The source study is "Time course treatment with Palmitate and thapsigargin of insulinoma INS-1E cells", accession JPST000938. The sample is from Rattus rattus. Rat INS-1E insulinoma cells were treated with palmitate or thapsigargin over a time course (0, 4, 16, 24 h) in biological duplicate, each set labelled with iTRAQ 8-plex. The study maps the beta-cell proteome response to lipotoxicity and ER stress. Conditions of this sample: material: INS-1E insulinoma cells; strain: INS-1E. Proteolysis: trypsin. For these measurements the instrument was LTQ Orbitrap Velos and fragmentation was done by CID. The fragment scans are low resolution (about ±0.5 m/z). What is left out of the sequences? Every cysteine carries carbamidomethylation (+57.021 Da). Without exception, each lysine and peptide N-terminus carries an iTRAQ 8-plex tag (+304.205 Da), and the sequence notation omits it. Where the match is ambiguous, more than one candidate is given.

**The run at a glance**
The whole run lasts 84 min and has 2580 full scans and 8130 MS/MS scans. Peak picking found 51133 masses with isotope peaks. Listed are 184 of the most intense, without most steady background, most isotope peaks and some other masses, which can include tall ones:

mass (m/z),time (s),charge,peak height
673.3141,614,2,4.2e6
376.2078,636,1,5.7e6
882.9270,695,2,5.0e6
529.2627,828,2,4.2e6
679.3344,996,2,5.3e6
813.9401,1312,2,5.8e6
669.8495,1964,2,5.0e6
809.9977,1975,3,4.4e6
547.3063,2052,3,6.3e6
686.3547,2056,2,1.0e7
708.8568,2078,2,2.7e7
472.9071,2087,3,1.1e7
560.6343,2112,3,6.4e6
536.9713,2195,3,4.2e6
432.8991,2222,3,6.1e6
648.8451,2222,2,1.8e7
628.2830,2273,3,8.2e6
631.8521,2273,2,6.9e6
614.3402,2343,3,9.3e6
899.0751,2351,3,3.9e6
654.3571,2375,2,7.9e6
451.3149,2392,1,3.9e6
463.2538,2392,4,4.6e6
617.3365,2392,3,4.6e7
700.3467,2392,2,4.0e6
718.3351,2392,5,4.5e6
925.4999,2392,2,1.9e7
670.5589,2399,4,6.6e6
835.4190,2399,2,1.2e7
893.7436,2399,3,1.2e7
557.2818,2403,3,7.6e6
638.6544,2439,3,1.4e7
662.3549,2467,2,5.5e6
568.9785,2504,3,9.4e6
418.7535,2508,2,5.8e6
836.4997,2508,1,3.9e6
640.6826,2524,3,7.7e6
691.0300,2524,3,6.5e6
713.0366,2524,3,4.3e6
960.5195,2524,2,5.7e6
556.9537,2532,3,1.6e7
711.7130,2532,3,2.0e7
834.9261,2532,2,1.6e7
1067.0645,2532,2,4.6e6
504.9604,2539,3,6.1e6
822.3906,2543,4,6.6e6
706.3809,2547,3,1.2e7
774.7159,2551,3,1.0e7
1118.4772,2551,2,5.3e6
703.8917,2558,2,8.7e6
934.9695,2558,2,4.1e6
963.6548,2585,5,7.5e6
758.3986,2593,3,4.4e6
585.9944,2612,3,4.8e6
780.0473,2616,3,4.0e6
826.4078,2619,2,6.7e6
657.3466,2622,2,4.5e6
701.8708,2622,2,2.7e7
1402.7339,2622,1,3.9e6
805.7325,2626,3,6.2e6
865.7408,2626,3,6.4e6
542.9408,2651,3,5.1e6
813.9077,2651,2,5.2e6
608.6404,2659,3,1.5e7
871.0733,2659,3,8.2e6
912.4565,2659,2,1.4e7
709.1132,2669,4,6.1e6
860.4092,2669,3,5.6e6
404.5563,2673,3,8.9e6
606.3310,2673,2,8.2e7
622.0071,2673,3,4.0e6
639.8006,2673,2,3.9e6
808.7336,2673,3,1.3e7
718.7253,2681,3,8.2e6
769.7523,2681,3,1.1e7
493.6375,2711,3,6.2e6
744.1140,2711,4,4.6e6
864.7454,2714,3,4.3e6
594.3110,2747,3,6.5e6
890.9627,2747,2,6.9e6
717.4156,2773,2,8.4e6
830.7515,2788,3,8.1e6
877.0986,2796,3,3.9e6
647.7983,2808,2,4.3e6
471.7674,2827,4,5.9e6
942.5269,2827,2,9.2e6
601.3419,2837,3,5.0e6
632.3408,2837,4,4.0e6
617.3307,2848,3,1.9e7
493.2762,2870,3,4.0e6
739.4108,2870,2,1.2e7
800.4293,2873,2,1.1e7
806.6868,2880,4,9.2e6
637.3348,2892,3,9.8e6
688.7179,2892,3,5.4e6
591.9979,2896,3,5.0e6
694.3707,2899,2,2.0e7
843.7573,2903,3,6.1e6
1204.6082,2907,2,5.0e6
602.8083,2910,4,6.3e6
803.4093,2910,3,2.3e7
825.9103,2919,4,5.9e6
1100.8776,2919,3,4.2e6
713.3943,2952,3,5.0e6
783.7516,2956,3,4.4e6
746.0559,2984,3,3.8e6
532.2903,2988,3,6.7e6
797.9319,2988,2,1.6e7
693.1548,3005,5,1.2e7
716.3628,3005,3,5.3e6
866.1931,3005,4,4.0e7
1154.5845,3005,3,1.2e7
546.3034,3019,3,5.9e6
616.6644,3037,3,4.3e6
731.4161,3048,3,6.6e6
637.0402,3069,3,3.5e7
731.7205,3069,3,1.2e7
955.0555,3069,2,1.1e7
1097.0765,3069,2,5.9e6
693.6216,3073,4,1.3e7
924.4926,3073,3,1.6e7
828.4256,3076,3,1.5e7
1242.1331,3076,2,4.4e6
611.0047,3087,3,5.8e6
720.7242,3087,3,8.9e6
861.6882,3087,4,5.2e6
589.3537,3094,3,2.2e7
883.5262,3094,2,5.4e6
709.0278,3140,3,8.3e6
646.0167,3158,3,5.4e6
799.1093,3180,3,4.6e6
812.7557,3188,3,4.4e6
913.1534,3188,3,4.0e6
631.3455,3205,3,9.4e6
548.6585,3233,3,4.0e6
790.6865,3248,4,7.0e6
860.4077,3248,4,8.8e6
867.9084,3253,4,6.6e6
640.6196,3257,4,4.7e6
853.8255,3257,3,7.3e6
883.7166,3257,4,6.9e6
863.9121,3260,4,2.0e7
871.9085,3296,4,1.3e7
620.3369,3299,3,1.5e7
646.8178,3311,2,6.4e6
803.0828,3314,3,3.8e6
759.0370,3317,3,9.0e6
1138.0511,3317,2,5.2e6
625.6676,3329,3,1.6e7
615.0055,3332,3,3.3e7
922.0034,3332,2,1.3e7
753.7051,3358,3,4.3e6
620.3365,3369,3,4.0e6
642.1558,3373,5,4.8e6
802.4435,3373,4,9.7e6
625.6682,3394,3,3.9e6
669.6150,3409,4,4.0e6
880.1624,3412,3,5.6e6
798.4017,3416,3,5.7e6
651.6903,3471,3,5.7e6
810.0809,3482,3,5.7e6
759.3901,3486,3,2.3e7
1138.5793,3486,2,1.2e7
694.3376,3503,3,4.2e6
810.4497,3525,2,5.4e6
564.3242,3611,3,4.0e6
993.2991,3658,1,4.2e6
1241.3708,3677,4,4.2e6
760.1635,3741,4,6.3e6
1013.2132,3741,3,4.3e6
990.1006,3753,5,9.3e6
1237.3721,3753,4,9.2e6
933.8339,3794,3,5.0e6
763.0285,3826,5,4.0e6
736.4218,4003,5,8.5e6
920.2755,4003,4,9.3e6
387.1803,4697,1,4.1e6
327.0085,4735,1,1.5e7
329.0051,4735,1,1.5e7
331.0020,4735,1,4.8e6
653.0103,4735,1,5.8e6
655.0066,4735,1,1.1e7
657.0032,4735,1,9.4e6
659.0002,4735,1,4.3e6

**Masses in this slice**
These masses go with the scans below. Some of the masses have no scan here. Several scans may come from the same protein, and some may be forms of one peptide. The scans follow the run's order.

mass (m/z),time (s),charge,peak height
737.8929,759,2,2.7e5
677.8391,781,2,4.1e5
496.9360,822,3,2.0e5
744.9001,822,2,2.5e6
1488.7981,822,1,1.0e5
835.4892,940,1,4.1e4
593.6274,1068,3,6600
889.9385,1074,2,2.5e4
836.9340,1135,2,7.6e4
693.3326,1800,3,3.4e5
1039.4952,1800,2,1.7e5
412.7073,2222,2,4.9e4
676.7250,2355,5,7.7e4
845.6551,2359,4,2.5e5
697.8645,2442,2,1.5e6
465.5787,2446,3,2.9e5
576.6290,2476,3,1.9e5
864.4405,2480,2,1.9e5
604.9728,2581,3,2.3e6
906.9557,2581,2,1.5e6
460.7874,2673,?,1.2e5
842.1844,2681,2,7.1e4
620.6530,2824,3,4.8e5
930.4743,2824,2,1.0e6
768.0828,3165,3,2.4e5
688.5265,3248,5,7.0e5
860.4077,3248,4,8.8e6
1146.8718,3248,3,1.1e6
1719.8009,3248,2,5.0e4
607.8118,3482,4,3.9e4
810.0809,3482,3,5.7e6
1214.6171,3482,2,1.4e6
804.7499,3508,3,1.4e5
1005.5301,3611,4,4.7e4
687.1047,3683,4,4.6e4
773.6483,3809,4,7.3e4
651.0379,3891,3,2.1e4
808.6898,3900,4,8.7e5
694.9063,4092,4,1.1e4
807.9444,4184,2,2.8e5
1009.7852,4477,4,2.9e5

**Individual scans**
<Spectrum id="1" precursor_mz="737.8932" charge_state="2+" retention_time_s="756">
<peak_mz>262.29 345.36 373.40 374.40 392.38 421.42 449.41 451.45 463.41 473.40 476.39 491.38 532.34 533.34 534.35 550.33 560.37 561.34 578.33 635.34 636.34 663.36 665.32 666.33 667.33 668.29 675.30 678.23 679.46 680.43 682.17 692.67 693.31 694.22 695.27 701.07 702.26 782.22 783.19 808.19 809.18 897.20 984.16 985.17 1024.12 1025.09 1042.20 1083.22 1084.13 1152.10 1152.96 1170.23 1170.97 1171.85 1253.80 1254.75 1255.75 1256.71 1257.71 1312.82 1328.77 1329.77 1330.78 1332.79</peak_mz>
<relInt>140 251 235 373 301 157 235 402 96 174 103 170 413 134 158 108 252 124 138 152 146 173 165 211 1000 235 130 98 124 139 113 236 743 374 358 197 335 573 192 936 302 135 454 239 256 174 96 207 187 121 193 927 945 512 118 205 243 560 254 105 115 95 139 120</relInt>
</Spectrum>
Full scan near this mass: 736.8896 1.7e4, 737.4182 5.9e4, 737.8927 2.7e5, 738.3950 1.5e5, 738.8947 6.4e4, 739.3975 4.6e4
What each peak is: y5²⁺ at 449.41; y1 at 451.45; b2 at 491.38; a3 at 550.33; b3-H2O at 560.37; b3-H2O+i at 561.34; b3 at 578.33; y3 at 667.33; y3+i at 668.29; b4-H2O at 675.30; b4 at 693.31; b4+i at 694.22; y4 at 782.22; y4+i at 783.19; b5 at 808.19; b5+i at 809.18; y5 at 897.20; y6 at 984.16; y6+i at 985.17; y7 at 1083.22
Peptide call: SVSDDSEK, probability 99%
From: Cullin-3 (Cul3, B5DF89, Rattus norvegicus)

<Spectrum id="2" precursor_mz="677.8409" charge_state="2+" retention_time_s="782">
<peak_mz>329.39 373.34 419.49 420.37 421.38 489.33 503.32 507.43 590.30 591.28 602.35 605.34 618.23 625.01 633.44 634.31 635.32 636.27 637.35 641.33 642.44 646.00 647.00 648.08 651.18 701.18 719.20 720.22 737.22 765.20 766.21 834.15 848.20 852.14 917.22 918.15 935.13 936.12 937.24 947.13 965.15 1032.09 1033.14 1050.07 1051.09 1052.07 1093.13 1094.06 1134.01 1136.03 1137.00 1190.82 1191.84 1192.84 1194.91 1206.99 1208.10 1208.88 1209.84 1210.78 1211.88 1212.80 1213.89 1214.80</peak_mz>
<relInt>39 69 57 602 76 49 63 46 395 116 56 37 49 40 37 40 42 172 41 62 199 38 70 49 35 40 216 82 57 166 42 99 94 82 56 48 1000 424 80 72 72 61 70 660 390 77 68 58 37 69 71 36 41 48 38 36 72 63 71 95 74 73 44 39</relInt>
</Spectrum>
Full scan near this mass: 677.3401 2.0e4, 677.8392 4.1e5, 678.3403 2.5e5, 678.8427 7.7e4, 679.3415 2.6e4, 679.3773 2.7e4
What each peak is: b1 at 420.37; b1+i at 421.38; y5 at 590.30; y5+i at 591.28; b3-H2O at 618.23; b3 at 636.27; b3+i at 637.35; y6-H2O at 701.18; y6 at 719.20; y6+i at 720.22; a4 at 737.22; b4 at 765.20; b4+i at 766.21; b5-H2O at 834.15; y7 at 848.20; b5 at 852.14; y8-H2O at 917.22; y8 at 935.13; y8+i at 936.12
Peptide call: DSEESLQSR, probability 99%
From: ESF1 homolog (Esf1, Q76MT4, Rattus norvegicus)

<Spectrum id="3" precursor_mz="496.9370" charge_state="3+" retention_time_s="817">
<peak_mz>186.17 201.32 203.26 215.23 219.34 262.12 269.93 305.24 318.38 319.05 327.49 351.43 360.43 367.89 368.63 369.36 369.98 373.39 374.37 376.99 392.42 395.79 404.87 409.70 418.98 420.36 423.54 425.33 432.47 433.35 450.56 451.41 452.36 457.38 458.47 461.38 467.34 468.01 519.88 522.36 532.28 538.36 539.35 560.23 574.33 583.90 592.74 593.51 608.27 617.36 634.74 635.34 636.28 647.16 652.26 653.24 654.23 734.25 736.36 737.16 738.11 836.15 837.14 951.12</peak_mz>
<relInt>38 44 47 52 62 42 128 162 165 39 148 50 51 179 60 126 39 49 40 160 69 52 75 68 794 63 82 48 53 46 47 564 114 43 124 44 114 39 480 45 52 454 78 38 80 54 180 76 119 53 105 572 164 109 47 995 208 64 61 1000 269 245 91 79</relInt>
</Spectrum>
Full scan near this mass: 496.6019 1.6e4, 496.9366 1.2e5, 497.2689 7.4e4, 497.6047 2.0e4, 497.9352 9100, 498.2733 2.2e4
What each peak is: y2²⁺ at 269.93; y4-H2O²⁺ at 367.89; b4²⁺ at 369.36; y4²⁺ at 376.99; b5²⁺ at 418.98; y1 at 451.41; y1+i at 452.36; b6-H2O²⁺ at 467.34; b7²⁺ at 519.88; y2 at 538.36; y2+i at 539.35; b3 at 608.27; y3 at 653.24; y3+i at 654.23; b4 at 737.16; b4+i at 738.11; b5 at 836.15; b5+i at 837.14
Peptide call: STDEVDSK, probability 99%
From: Spectrin beta chain (Sptbn1, A6JQC5, Rattus norvegicus)

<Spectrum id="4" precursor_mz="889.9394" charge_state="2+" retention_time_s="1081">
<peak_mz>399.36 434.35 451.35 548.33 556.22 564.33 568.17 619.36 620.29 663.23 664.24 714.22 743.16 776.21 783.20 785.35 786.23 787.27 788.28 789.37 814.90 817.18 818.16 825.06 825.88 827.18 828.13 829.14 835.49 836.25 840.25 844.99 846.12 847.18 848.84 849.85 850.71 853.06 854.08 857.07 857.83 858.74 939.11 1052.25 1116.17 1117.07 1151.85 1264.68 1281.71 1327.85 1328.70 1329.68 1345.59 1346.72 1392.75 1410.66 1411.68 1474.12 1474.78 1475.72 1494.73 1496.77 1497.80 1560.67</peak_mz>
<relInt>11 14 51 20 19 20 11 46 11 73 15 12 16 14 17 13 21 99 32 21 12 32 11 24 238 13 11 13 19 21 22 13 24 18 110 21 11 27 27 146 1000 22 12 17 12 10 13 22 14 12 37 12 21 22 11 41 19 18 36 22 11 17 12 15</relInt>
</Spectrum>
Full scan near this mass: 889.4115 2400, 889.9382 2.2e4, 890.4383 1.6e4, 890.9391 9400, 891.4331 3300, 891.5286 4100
What each peak is: y1 at 451.35; y2 at 564.33; b3 at 663.23; b3+i at 664.24; y4 at 840.25; y8 at 1345.59; y8+i at 1346.72
Peptide call: ENDM(ox)EM(ox)EIK, probability 90%
From: ESF1 homolog (Esf1, Q76MT4, Rattus norvegicus)

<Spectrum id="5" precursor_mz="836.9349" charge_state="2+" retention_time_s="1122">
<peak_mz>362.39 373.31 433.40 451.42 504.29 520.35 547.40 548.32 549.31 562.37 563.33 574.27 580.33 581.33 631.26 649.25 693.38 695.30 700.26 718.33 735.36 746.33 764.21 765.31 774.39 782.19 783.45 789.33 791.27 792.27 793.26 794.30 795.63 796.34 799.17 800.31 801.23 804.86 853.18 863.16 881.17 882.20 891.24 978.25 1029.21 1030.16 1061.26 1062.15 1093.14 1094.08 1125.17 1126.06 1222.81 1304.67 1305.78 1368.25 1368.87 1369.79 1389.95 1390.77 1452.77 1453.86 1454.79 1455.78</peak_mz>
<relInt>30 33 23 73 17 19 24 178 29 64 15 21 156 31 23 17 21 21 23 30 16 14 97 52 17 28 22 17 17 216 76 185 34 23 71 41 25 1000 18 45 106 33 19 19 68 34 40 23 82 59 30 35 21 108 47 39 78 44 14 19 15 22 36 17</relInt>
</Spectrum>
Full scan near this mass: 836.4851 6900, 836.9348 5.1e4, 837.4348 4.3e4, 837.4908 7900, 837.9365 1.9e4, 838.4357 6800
What each peak is: b1 at 362.39; y1 at 451.42; b3 at 548.32; b3+i at 549.31; y2-H2O at 562.37; y2 at 580.33; y2+i at 581.33; b5-H2O at 764.21; b5-H2O+i at 765.31; b5 at 782.19; y4 at 792.27; y4+i at 793.26; b6 at 881.17; b6+i at 882.20
Peptide call: GADM(ox)SVPDEK, probability 99%
From: Ankyrin repeat and FYVE domain containing 1 (Ankfy1, A0A8I5Y6Q8, Rattus norvegicus)

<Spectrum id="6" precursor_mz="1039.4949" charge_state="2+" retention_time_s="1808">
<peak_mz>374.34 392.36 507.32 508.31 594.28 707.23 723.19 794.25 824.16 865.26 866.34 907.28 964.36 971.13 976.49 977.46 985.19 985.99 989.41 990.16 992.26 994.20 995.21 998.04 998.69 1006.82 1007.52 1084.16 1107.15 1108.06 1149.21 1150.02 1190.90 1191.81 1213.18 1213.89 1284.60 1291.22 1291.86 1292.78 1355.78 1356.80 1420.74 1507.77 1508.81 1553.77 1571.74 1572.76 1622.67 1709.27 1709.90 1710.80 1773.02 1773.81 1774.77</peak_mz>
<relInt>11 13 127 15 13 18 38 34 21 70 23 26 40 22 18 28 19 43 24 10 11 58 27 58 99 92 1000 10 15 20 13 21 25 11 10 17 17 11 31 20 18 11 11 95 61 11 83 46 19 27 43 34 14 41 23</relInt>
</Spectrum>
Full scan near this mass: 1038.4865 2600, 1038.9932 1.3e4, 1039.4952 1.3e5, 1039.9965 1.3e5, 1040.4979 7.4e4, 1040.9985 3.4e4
What each peak is: b2 at 507.32; b2+i at 508.31; y7 at 707.23; b4 at 723.19; y8 at 794.25; b5 at 824.16; y9 at 865.26; y9+i at 866.34; b6 at 971.13; y10-NH3 at 977.46; y10 at 994.20; y10+i at 995.21; y15 at 1571.74; y15+i at 1572.76
Peptide call: SDSETM(ox)IEASSSSVATR, probability 99%
From: DNA (cytosine-5)-methyltransferase 1 (Dnmt1, Q9Z330, Rattus norvegicus)

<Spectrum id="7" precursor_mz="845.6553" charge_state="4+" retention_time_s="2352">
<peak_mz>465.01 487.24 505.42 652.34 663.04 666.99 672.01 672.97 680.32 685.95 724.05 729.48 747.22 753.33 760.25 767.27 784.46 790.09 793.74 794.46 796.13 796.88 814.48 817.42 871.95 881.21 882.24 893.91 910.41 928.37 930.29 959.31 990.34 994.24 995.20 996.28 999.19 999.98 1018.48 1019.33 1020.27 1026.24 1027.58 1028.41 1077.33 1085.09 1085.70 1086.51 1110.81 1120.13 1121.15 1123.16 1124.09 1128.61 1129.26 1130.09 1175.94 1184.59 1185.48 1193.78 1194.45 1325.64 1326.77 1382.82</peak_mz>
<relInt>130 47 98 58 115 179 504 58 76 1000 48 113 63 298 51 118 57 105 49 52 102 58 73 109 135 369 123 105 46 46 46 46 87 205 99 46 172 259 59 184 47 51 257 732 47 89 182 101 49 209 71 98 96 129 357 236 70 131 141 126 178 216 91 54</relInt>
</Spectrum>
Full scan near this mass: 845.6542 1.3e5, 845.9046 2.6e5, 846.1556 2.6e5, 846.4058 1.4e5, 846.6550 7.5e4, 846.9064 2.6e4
What each peak is: b2-H2O at 487.24; b3 at 652.34; y11²⁺ at 672.01; y18³⁺ at 685.95; y19³⁺ at 724.05; y12²⁺ at 729.48; b4 at 767.27; y13²⁺ at 793.74; y21³⁺ or a5 at 796.13; y24³⁺ at 871.95; b6 at 881.21; b6+i at 882.24; y15²⁺ at 893.91; y7-H2O at 910.41; y7 at 928.37; b7 at 994.24; b7+i at 995.20; y17²⁺ at 999.98; y18²⁺ at 1028.41; y19²⁺ at 1085.70; y20²⁺ at 1129.26; y21-H2O²⁺ at 1184.59; y21²⁺ at 1193.78
Peptide call: TVM(ox)DGGLESDGPNVTEN(deam)GLEDESRPQRR, probability 95%
From: FMR1 autosomal homolog 2 (Fxr2, A0A8J8YNR6, Rattus norvegicus)

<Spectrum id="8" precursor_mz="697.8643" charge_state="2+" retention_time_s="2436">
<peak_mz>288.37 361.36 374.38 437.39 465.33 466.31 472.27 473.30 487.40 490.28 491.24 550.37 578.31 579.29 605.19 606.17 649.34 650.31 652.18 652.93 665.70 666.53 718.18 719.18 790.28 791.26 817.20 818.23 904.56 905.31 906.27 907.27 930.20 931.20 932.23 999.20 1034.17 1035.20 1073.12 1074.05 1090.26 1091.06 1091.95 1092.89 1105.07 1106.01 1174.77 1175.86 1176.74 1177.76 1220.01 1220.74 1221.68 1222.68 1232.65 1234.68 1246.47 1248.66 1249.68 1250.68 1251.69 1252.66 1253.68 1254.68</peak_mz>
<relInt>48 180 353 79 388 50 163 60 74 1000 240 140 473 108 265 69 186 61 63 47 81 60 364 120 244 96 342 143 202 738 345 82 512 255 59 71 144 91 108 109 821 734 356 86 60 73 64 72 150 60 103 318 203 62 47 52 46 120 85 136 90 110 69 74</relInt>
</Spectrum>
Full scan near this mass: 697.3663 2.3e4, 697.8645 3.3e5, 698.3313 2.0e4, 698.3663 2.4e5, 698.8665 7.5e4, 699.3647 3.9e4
What each peak is: b1 at 465.33; b1+i at 466.31; y4 at 490.28; y4+i at 491.24; a2 at 550.37; b2 at 578.31; b2+i at 579.29; y5 at 605.19; y5+i at 606.17; a3 at 649.34; y6 at 718.18; y6+i at 719.18; b4 at 790.28; b4+i at 791.26; y7 at 817.20; y7+i at 818.23; b5 at 905.31; b5+i at 906.27; y8 at 930.20; y8+i at 931.20; b8 at 1220.74; b8+i at 1221.68
Peptide call: CLVIDEADR, probability 99%
From: ATP-dependent RNA helicase (Ddx24, A0A8I6AFW4, Rattus norvegicus)

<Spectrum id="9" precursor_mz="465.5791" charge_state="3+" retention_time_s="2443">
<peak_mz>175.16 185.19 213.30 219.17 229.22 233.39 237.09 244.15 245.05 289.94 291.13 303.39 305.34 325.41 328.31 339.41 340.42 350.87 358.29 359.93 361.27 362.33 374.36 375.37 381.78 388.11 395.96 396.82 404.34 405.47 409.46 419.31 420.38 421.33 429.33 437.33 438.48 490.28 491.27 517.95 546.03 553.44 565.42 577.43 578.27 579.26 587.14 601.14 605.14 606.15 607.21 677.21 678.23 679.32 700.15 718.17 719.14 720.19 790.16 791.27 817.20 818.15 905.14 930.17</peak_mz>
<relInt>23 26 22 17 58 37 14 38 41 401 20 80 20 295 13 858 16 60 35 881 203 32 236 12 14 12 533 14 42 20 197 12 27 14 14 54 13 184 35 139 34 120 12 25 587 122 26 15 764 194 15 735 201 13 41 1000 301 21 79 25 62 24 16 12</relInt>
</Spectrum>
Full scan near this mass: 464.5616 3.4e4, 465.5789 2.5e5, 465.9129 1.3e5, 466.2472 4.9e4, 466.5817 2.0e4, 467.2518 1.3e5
Same neutral mass as scan 8, in a different charge state and at about the same time. The peaks in common include scan 8's b2, b4, y4, y5, y6 and y7.
What each peak is: y1 at 175.16; y2 at 289.94; y6²⁺ at 359.93; y3 at 361.27; y3+i at 362.33; b4²⁺ at 395.96; y7²⁺ at 409.46; y4 at 490.28; y4+i at 491.27; b6²⁺ at 517.95; b7²⁺ at 553.44; b2 at 578.27; b2+i at 579.26; y5-H2O at 587.14; y5 at 605.14; y5+i at 606.15; b3 at 677.21; b3+i at 678.23; y6-H2O at 700.15; y6 at 718.17; y6+i at 719.14; b4 at 790.16; b4+i at 791.27; y7 at 817.20; y7+i at 818.15
Peptide call: CLVIDEADR, probability 99%
From: ATP-dependent RNA helicase (Ddx24, A0A8I6AFW4, Rattus norvegicus)

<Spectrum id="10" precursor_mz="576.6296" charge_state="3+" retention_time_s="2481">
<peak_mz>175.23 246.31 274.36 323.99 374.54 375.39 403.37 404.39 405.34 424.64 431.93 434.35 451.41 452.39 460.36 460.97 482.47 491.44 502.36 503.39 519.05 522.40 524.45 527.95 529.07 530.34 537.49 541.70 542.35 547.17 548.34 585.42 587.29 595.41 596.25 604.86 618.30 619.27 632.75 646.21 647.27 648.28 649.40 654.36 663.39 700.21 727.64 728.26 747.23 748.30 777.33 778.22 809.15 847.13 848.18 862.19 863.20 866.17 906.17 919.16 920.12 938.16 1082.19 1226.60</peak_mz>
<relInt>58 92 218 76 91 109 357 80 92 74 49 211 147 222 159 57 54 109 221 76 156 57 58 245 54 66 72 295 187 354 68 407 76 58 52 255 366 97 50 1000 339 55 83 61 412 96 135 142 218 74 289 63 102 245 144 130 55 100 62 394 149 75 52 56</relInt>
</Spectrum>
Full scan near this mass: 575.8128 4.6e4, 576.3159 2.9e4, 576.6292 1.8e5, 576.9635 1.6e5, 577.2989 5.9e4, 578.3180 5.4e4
What each peak is: y1 at 175.23; y2 or b2²⁺ at 274.36; y6²⁺ at 323.99; y3 at 403.37; y3+i at 404.39; y7²⁺ at 405.34; y8-H2O²⁺ at 424.64; b6-H2O²⁺ at 451.41; b6²⁺ at 460.36; y9²⁺ at 491.44; y4 at 502.36; y4+i at 503.39; b7²⁺ at 541.70; b2 at 547.17; b2+i at 548.34; b8²⁺ at 585.42; b9-H2O²⁺ at 604.86; b3 at 618.30; b3+i at 619.27; y6 at 646.21; y6+i at 647.27; b10-H2O²⁺ at 654.36; b10²⁺ at 663.39; b11²⁺ at 728.26; b4 at 747.23; b4+i at 748.30; b12²⁺ at 777.33; y7 at 809.15; b5 at 862.19; b5+i at 863.20; y8 at 866.17; b6 at 919.16; b6+i at 920.12; b9 at 1226.60
Peptide call: ELAEDGYSGVEVR, probability 99%
From: Small ribosomal subunit protein uS3 (Rps3, P62909, Rattus norvegicus)

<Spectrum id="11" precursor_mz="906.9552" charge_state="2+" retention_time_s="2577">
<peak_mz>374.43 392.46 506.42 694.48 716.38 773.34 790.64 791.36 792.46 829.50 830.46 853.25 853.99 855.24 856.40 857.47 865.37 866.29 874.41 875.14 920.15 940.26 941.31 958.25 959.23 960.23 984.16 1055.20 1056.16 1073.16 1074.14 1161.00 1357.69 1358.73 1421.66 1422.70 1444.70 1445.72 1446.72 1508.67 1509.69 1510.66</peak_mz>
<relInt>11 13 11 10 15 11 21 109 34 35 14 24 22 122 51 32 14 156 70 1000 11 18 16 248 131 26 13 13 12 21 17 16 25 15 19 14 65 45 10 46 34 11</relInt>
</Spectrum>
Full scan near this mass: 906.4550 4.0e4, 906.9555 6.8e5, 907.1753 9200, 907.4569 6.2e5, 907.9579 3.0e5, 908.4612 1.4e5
What each peak is: y6 at 716.38; y7 at 829.50; y7+i at 830.46; b6 at 855.24; b6+i at 856.40; y8 at 958.25; y8+i at 959.23
Peptide call: SGGM(ox)SN(deam)ELNNIISR, probability 99%
From: ATP-citrate synthase (Acly, P16638, Rattus norvegicus)

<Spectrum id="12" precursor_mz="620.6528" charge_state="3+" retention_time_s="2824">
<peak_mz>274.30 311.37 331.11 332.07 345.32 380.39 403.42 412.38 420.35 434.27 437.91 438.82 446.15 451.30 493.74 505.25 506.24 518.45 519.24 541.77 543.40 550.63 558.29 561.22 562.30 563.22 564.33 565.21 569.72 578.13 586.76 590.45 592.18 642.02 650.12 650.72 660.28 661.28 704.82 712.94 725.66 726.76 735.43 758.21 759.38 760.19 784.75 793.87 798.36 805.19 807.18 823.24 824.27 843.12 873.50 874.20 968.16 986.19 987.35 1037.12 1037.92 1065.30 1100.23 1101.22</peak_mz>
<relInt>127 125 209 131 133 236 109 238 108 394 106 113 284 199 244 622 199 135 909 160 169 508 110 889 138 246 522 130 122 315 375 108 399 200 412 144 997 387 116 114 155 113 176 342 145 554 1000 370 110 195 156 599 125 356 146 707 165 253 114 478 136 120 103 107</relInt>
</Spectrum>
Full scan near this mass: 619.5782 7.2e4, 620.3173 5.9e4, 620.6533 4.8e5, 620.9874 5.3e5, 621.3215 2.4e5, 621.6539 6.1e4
What each peak is: y7²⁺ at 412.38; y4 at 446.15; y8²⁺ at 493.74; b7²⁺ at 519.24; y9²⁺ at 550.63; y5 at 561.22; y5+i at 562.30; b3 at 564.33; b3+i at 565.21; b9²⁺ at 650.12; y6 at 660.28; b11²⁺ at 758.21; b5 at 760.19; b12-H2O²⁺ at 784.75; b12²⁺ at 793.87; y7 at 823.24; y7+i at 824.27; b13²⁺ at 843.12; b6 at 874.20; y8 at 986.19; y8+i at 987.35; y9 at 1100.23
Peptide call: SGDPVNYYVDTAVR, probability 99%
From: Small ribosomal subunit protein uS3 (Rps3, P62909, Rattus norvegicus)

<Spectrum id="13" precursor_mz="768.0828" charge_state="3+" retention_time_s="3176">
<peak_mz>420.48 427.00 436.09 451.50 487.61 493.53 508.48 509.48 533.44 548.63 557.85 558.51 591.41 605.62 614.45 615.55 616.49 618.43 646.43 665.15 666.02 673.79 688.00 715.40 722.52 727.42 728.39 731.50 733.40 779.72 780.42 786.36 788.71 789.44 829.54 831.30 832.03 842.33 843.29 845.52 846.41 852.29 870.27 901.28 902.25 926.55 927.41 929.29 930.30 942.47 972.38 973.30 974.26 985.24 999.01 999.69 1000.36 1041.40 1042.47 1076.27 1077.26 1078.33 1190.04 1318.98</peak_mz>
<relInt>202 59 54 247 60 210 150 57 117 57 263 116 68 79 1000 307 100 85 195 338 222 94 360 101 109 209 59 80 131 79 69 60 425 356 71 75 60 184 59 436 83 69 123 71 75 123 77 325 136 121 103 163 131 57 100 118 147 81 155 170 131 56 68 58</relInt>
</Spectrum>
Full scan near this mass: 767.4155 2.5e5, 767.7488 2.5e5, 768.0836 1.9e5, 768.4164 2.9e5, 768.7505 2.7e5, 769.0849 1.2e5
What each peak is: y1 at 451.50; b6²⁺ at 493.53; b2 at 533.44; b7²⁺ at 557.85; y2 at 614.45; y2+i at 615.55; a3 at 618.43; b3 at 646.43; b9²⁺ at 688.00; b4-H2O at 715.40; b10-H2O²⁺ at 722.52; y3 at 727.42; y3+i at 728.39; b10²⁺ at 731.50; b4 at 733.40; b11²⁺ at 788.71; b13²⁺ at 926.55; y13²⁺ at 942.47
Peptide call: DLISHDELFSNIYK, probability 90%
From: a variant or close relative of Translationally-controlled tumor protein (Tpt1, P63029, Rattus norvegicus)

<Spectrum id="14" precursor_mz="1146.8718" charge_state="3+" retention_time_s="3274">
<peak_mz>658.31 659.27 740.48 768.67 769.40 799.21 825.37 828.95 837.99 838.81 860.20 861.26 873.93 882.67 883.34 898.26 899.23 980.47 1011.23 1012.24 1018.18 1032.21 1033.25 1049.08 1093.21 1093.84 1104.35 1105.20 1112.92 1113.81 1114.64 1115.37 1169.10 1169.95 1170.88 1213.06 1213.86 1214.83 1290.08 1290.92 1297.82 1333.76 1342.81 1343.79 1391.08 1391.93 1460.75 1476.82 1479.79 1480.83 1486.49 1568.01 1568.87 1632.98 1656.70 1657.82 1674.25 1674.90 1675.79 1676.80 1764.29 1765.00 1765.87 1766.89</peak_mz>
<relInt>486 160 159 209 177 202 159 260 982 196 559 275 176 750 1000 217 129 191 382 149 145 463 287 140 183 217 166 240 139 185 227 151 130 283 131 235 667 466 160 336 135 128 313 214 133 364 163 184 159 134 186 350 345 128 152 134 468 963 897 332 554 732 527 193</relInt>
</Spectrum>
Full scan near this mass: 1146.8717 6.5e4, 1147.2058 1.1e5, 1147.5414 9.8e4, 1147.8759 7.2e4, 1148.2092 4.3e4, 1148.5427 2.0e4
What each peak is: y5 at 658.31; y5+i at 659.27; b9²⁺ at 740.48; y15²⁺ at 837.99; b12²⁺ at 883.34; y18²⁺ at 980.47; y19²⁺ at 1049.08; y20²⁺ at 1113.81; b7 at 1213.86; b20²⁺ at 1290.08; b21²⁺ at 1333.76; b8 at 1342.81; b8+i at 1343.79; b22²⁺ at 1391.08; y13 at 1476.82; b9 at 1479.79; b9+i at 1480.83; b26²⁺ at 1632.98; y15 at 1674.90; y15+i at 1675.79; b12 at 1765.00; b12+i at 1765.87
Peptide call: FW(diox)EVISDEHGIDPTGSYHGDSDLQLER, probability 85%
From: Tubulin beta-2B chain (Tubb2b, Q3KRE8, Rattus norvegicus) (or a close relative)

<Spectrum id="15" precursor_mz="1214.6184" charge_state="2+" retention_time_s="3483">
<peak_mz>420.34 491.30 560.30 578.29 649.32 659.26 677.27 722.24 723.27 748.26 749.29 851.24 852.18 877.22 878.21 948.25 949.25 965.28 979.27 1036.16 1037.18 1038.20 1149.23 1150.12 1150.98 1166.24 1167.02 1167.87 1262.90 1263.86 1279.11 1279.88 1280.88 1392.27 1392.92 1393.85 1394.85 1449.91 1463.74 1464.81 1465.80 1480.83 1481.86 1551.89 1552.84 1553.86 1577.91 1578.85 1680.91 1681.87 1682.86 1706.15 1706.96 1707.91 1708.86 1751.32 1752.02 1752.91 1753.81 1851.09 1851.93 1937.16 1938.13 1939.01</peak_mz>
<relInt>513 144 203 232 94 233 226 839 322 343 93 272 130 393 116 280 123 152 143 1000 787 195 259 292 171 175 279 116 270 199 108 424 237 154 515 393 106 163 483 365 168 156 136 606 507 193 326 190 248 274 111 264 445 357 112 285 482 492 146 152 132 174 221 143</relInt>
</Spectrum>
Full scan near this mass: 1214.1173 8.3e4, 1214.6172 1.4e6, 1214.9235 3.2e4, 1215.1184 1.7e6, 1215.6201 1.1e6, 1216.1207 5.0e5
What each peak is: b1 at 420.34; b2 at 491.30; b3-H2O at 560.30; b3 at 578.29; b4-H2O at 659.26; b4 at 677.27; y6 at 722.24; y6+i at 723.27; b5 at 748.26; b5+i at 749.29; y11 at 1262.90; y11+i at 1263.86; b9 at 1279.88; b9+i at 1280.88; b10 at 1392.92; b10+i at 1393.85; b11 at 1449.91; y12 at 1480.83; y12+i at 1481.86; y13 at 1551.89; y13+i at 1552.84; b12 at 1577.91; b12+i at 1578.85; y14 at 1680.91; y14+i at 1681.87; b13 at 1706.96; b13+i at 1707.91; y15 at 1752.02; y15+i at 1752.91; y16 at 1851.09; y16+i at 1851.93
Peptide call: DASVAEAW(diox)LLGQEPYLSSR, probability 90%
From: Spectrin beta chain (Sptbn1, A6JQC5, Rattus norvegicus)

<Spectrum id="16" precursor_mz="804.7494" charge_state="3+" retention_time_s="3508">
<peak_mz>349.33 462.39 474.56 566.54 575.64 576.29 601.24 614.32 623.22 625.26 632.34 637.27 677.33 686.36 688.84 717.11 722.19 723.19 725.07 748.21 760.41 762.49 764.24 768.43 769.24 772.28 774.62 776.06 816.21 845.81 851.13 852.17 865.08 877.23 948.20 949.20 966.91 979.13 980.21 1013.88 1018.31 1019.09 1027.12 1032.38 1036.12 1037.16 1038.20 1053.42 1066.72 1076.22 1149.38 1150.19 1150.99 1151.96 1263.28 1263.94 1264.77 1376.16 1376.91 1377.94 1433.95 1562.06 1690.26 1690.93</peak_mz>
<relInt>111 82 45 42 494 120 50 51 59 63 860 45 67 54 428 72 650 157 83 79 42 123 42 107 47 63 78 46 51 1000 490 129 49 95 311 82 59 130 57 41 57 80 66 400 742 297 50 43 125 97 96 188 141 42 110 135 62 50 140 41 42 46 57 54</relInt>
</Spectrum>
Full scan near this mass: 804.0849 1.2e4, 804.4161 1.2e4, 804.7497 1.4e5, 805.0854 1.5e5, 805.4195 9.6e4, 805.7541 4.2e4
Against scan 15, this peptide measures about 16.00 Da lighter. Recurring here: scan 15's b4, b5 and y6.
What each peak is: y10²⁺ or b8²⁺ at 575.64; y5 at 625.26; b9²⁺ at 632.34; b4 at 677.33; b10²⁺ at 688.84; b11²⁺ at 717.11; y6 at 722.19; y6+i at 723.19; b5 at 748.21; y13²⁺ at 768.43; b12-H2O²⁺ at 772.28; b13²⁺ at 845.81; y7 at 851.13; y7+i at 852.17; b6 at 877.23; b7 at 948.20; b7+i at 949.20; b15-H2O²⁺ at 966.91; y8 at 979.13; y8+i at 980.21; y9-H2O at 1018.31; b16²⁺ at 1032.38; y9 at 1036.12; y9+i at 1037.16; b17-H2O²⁺ at 1066.72; b17²⁺ at 1076.22; y10 at 1149.38; b8 at 1150.19; b8+i at 1150.99; b9 at 1263.28
Peptide call: DASVAEAW(ox)LLGQEPYLSSR, probability 75%
From: Spectrin beta chain (Sptbn1, A6JQC5, Rattus norvegicus), if the peptide is right

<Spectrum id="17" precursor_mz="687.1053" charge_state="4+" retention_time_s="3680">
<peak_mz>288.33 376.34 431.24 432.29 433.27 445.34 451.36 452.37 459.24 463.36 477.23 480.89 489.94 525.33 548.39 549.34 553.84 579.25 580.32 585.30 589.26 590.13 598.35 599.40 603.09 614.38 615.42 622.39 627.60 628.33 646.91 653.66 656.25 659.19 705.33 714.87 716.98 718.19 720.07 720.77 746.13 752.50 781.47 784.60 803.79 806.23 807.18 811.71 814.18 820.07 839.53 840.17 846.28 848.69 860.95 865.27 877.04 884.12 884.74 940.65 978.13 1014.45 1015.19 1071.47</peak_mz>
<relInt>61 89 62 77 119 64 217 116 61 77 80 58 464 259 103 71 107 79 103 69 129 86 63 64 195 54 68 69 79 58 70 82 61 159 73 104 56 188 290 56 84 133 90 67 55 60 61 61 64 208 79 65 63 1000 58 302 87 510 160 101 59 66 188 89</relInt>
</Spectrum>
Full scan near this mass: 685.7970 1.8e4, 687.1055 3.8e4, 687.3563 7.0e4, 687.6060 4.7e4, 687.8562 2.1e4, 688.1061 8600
What each peak is: b6²⁺ at 433.27; y4 at 489.94; b8²⁺ at 525.33; b9²⁺ at 553.84; y5 at 603.09; b5 at 718.19; y13²⁺ at 720.07; y16²⁺ at 848.69; b15²⁺ at 860.95; b6 at 865.27; y17²⁺ at 884.12; y18²⁺ at 940.65; y19²⁺ at 1014.45; b18²⁺ at 1015.19
Peptide call: ASPSAFLAGAEGEDLGHDLLSDLR, probability 99%
From: AP-5 complex subunit beta-1 (Ap5b1, D3ZVB0, Rattus norvegicus)

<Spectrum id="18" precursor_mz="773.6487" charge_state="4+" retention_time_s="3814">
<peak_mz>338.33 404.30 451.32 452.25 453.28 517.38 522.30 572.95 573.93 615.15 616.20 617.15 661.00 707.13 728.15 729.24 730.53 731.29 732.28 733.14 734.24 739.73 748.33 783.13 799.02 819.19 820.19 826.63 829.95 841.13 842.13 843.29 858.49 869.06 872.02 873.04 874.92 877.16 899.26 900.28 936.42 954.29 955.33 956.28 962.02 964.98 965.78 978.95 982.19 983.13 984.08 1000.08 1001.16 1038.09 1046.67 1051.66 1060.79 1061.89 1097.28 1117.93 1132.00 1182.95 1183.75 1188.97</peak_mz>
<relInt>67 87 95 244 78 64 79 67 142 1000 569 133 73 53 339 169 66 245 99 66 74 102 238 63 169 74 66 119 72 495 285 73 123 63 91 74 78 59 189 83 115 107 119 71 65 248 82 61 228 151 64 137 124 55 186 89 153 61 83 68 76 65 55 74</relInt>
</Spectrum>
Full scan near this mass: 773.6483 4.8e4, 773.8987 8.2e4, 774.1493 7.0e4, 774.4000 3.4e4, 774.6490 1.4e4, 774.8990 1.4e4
What each peak is: y3 at 452.25; y3+i at 453.28; y4 at 615.15; y5 at 728.15; y5+i at 729.24; b4 at 731.29; b4+i at 732.28; b11²⁺ at 748.33; y13²⁺ at 799.02; b12²⁺ at 829.95; y6 at 841.13; y6+i at 842.13; b13²⁺ at 858.49; y14²⁺ at 872.02; b6 at 899.26; b6+i at 900.28; y15²⁺ or y7-H2O at 936.42; y7 at 954.29; y16²⁺ at 964.98; b16-H2O²⁺ at 978.95; y17²⁺ at 1046.67; y18²⁺ at 1097.28
Peptide call: VLVDPATYGQFYGGDSYIILYNYR, probability 99%
From: Gelsolin (Gsn, Q68FP1, Rattus norvegicus)

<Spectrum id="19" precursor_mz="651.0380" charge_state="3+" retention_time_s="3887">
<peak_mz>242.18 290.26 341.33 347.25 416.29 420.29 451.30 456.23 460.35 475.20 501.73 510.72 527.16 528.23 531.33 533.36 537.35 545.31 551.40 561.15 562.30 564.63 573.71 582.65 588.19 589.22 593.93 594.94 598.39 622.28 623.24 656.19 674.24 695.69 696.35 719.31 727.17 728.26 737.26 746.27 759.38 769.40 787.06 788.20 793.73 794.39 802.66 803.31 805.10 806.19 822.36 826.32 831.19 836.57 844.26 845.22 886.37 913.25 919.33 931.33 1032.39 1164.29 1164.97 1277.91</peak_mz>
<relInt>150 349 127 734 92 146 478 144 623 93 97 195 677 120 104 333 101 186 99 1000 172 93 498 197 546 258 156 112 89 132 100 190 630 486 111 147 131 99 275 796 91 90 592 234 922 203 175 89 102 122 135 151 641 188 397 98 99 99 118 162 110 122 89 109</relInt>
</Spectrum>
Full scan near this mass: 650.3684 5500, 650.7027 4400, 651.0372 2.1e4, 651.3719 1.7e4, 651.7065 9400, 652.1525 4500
What each peak is: y2 at 290.26; y3 at 347.25; b1 at 420.29; y4 at 460.35; b2 at 533.36; b8-H2O²⁺ at 545.31; y5 at 561.15; y5+i at 562.30; y11²⁺ or b9-H2O²⁺ at 573.71; b9²⁺ at 582.65; y6 at 674.24; b11²⁺ at 695.69; b4 at 719.31; b12²⁺ at 746.27; y7-H2O at 769.40; b13²⁺ at 803.31; b14²⁺ at 831.19; y8 at 844.26; y8+i at 845.22; b6 at 919.33; y9 at 931.33; y10 at 1032.39
Peptide call: DLVSSLTSGLLTIGDR, probability 99%
From: ATP-citrate synthase (Acly, P16638, Rattus norvegicus)

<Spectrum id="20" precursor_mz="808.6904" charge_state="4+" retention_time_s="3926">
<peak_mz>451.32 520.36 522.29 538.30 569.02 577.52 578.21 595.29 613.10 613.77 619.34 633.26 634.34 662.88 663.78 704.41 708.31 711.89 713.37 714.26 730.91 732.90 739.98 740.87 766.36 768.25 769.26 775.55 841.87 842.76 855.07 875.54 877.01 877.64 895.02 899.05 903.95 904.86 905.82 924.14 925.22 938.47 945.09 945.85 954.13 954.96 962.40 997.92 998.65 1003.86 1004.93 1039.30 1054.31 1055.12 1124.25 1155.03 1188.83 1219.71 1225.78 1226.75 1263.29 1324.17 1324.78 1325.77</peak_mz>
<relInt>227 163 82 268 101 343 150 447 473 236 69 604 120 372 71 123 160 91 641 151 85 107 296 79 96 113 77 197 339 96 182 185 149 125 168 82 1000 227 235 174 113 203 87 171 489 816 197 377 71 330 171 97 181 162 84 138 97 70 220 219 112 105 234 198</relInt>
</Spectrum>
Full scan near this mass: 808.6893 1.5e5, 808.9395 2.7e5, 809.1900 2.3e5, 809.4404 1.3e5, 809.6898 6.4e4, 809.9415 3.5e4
What each peak is: y1 at 451.32; b2 or y2-H2O at 520.36; y2 at 538.30; y3 at 595.29; y9²⁺ at 619.34; b3 at 633.26; b3+i at 634.34; b9²⁺ at 662.88; y4 at 708.31; b10²⁺ at 713.37; y12²⁺ at 739.98; y13²⁺ at 775.55; b13²⁺ at 841.87; y15²⁺ at 875.54; b14²⁺ at 877.64; y16²⁺ at 903.95; b15²⁺ at 905.82; y17²⁺ at 954.96; b16²⁺ at 962.40; b17²⁺ at 997.92; y18²⁺ at 1003.86; y21²⁺ at 1155.03; y9-H2O at 1219.71; b8 at 1225.78; b9 at 1324.78; b9+i at 1325.77
Peptide call: TNLYQDDAVTGEAAGLALGLVM(ox)LGSK, probability 99%
From: 26S proteasome non-ATPase regulatory subunit 1 (Psmd1, O88761, Rattus norvegicus)

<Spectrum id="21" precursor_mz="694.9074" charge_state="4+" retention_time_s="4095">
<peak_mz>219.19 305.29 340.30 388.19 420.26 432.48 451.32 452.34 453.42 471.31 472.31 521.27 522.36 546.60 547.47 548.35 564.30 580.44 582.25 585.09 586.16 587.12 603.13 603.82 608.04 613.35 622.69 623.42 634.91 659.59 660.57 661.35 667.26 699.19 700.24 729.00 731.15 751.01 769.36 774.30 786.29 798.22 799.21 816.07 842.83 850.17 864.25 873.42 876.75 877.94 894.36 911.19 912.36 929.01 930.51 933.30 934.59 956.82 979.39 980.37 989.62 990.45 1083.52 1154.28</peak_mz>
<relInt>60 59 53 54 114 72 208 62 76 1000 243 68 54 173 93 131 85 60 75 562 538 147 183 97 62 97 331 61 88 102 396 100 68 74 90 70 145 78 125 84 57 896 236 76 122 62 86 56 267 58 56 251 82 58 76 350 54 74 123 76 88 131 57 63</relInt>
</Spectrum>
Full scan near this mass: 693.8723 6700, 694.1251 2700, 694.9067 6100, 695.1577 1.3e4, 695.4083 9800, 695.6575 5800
What each peak is: b1 at 420.26; y4 at 471.31; y4+i at 472.31; b9²⁺ at 660.57; y6 at 699.19; y10²⁺ at 729.00; y7 at 798.22; y7+i at 799.21; y12²⁺ at 842.83; b5 at 864.25; b10²⁺ at 876.75; y8-NH3 at 894.36; y8 at 911.19; y8+i at 912.36; b11²⁺ at 933.30; b6 at 979.39; b6+i at 980.37; b12²⁺ at 990.45
Peptide call: DPYALDLIDKLLVLDPAQR, probability 99%
From: Cyclin-dependent kinase 9 (Cdk9, Q641Z4, Rattus norvegicus)

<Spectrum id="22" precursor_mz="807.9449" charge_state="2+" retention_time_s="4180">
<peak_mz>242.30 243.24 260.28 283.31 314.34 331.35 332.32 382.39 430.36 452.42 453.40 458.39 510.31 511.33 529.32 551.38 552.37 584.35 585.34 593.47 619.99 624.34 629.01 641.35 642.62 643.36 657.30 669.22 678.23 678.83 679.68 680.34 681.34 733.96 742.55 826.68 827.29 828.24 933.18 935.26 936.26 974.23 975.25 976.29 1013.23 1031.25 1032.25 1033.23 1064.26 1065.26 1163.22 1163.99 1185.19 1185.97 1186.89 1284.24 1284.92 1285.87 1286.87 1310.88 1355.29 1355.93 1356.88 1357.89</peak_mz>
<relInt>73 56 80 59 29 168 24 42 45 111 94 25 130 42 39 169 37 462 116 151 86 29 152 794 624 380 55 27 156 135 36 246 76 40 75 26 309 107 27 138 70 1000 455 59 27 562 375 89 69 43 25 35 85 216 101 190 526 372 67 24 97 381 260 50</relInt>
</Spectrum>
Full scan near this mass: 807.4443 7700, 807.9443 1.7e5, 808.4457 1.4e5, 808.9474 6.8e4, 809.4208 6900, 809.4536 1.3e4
What each peak is: y2 at 260.28; y3 at 331.35; y4 at 430.36; b1 at 452.42; b2 at 551.38; b2+i at 552.37; y6 at 584.35; y6+i at 585.34; y7-NH3 at 624.34; y7 at 641.35; b3 at 680.34; b3+i at 681.34; b4 at 827.29; b4+i at 828.24; y9 at 935.26; y9+i at 936.26; b5 at 974.23; b5+i at 975.25; b9 at 1284.92; b9+i at 1285.87; b10 at 1355.93; b10+i at 1356.88
Peptide call: FVEFFGPGVAQL, probability 99%
From: Cytoplasmic aconitate hydratase (Aco1, Q63270, Rattus norvegicus)

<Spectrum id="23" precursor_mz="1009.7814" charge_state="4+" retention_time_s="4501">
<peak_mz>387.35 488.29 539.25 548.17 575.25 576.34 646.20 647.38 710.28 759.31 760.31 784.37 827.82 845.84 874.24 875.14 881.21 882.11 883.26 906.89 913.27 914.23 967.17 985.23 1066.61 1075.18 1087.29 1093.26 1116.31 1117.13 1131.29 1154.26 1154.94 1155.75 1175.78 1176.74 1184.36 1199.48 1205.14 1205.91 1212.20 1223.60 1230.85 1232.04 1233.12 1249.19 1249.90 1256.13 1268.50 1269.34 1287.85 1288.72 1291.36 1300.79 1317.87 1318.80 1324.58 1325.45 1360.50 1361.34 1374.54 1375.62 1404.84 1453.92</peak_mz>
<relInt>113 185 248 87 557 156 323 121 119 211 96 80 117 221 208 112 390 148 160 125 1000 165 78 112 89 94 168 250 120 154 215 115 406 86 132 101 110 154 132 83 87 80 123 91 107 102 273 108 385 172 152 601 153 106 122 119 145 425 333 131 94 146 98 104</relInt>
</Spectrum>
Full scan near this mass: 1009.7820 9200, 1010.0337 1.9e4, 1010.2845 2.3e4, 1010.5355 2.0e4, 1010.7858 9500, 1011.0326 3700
What each peak is: y3 at 387.35; y4 at 488.29; b3 at 548.17; y5 at 575.25; y5+i at 576.34; y6 at 646.20; y6+i at 647.38; y7 at 759.31; y7+i at 760.31; b10²⁺ at 827.82; y8 at 874.24; y8+i at 875.14; b6 at 881.21; b6+i at 882.11; b12²⁺ at 913.27; b8 at 1093.26; y10 at 1116.31; b16²⁺ at 1175.78; b17-H2O²⁺ at 1223.60; b18²⁺ at 1268.50; b19²⁺ at 1324.58; b20²⁺ at 1360.50
Peptide call: GADM(ox)SVPDEKGNPPLW(diox)LALASNLEDIASTLVR, probability 80%
From: Ankyrin repeat and FYVE domain containing 1 (Ankfy1, A0A8I5Y6Q8, Rattus norvegicus), if the peptide is right

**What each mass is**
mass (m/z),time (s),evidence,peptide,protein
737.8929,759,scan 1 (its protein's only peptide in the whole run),SVSDDSEK,Cul3 (rests on one peptide)
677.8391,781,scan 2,DSEESLQSR,Esf1
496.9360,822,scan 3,STDEVDSK,Sptbn1
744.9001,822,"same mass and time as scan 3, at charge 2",STDEVDSK,Sptbn1
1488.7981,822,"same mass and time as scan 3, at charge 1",STDEVDSK,Sptbn1
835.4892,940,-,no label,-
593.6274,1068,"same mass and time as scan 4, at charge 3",ENDM(ox)EM(ox)EIK,Esf1
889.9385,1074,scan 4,ENDM(ox)EM(ox)EIK,Esf1
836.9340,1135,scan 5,GADM(ox)SVPDEK,Ankfy1
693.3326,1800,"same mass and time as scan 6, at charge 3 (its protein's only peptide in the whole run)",SDSETM(ox)IEASSSSVATR,Dnmt1 (rests on one peptide)
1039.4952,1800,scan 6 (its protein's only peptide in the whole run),SDSETM(ox)IEASSSSVATR,Dnmt1 (rests on one peptide)
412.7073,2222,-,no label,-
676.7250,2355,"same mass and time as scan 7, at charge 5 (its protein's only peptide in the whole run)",TVM(ox)DGGLESDGPNVTEN(deam)GLEDESRPQRR,Fxr2 (rests on one peptide)
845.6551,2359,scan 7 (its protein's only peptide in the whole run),TVM(ox)DGGLESDGPNVTEN(deam)GLEDESRPQRR,Fxr2 (rests on one peptide)
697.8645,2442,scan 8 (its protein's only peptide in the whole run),CLVIDEADR,Ddx24 (rests on one peptide)
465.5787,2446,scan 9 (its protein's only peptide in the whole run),CLVIDEADR,Ddx24 (rests on one peptide)
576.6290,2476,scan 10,ELAEDGYSGVEVR,Rps3
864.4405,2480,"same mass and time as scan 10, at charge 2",ELAEDGYSGVEVR,Rps3
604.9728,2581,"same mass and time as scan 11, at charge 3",SGGM(ox)SN(deam)ELNNIISR,Acly
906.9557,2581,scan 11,SGGM(ox)SN(deam)ELNNIISR,Acly
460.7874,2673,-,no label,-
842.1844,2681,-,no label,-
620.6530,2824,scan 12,SGDPVNYYVDTAVR,Rps3
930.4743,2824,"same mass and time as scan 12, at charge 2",SGDPVNYYVDTAVR,Rps3
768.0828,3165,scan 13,DLISHDELFSNIYK,a variant or close relative of Tpt1
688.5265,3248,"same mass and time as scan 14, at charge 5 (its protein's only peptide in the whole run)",FW(diox)EVISDEHGIDPTGSYHGDSDLQLER,Tubb2b (or a close relative) (rests on one peptide)
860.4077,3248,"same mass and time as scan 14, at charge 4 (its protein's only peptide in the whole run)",FW(diox)EVISDEHGIDPTGSYHGDSDLQLER,Tubb2b (or a close relative) (rests on one peptide)
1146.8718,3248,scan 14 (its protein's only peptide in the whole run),FW(diox)EVISDEHGIDPTGSYHGDSDLQLER,Tubb2b (or a close relative) (rests on one peptide)
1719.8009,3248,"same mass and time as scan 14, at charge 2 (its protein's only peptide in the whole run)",FW(diox)EVISDEHGIDPTGSYHGDSDLQLER,Tubb2b (or a close relative) (rests on one peptide)
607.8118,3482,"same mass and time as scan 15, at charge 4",DASVAEAW(diox)LLGQEPYLSSR,Sptbn1
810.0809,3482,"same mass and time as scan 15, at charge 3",DASVAEAW(diox)LLGQEPYLSSR,Sptbn1
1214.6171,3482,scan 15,DASVAEAW(diox)LLGQEPYLSSR,Sptbn1
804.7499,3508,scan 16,DASVAEAW(ox)LLGQEPYLSSR (uncertain),"Sptbn1, if the peptide is right"
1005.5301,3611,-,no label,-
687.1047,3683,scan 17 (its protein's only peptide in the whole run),ASPSAFLAGAEGEDLGHDLLSDLR,Ap5b1 (rests on one peptide)
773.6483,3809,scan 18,VLVDPATYGQFYGGDSYIILYNYR,Gsn
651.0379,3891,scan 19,DLVSSLTSGLLTIGDR,Acly
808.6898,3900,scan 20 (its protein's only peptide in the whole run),TNLYQDDAVTGEAAGLALGLVM(ox)LGSK,Psmd1 (rests on one peptide)
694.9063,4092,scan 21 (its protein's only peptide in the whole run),DPYALDLIDKLLVLDPAQR,Cdk9 (rests on one peptide)
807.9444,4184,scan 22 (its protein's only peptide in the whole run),FVEFFGPGVAQL,Aco1 (rests on one peptide)
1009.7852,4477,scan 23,GADM(ox)SVPDEKGNPPLW(diox)LALASNLEDIASTLVR (uncertain),"Ankfy1, if the peptide is right"

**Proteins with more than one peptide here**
- Scans 2 and 4: 2 peptides of ESF1 homolog (Esf1, Q76MT4, Rattus norvegicus). These scans cover residues 158-166 and 589-597 of its 842 residues.
- Scans 3 and 15: 2 peptides of Spectrin beta chain (Sptbn1, A6JQC5, Rattus norvegicus). These scans cover residues 1452-1459 and 2025-2043 of its 2363 residues. Scan 16 may belong here too.
- Scans 10 and 12: 2 peptides of Small ribosomal subunit protein uS3 (Rps3, P62909, Rattus norvegicus). These scans cover residues 28-40 and 160-173 of its 243 residues.
- Scans 11 and 19: 2 peptides of ATP-citrate synthase (Acly, P16638, Rattus norvegicus). These scans cover residues 662-675 and 918-933 of its 1100 residues.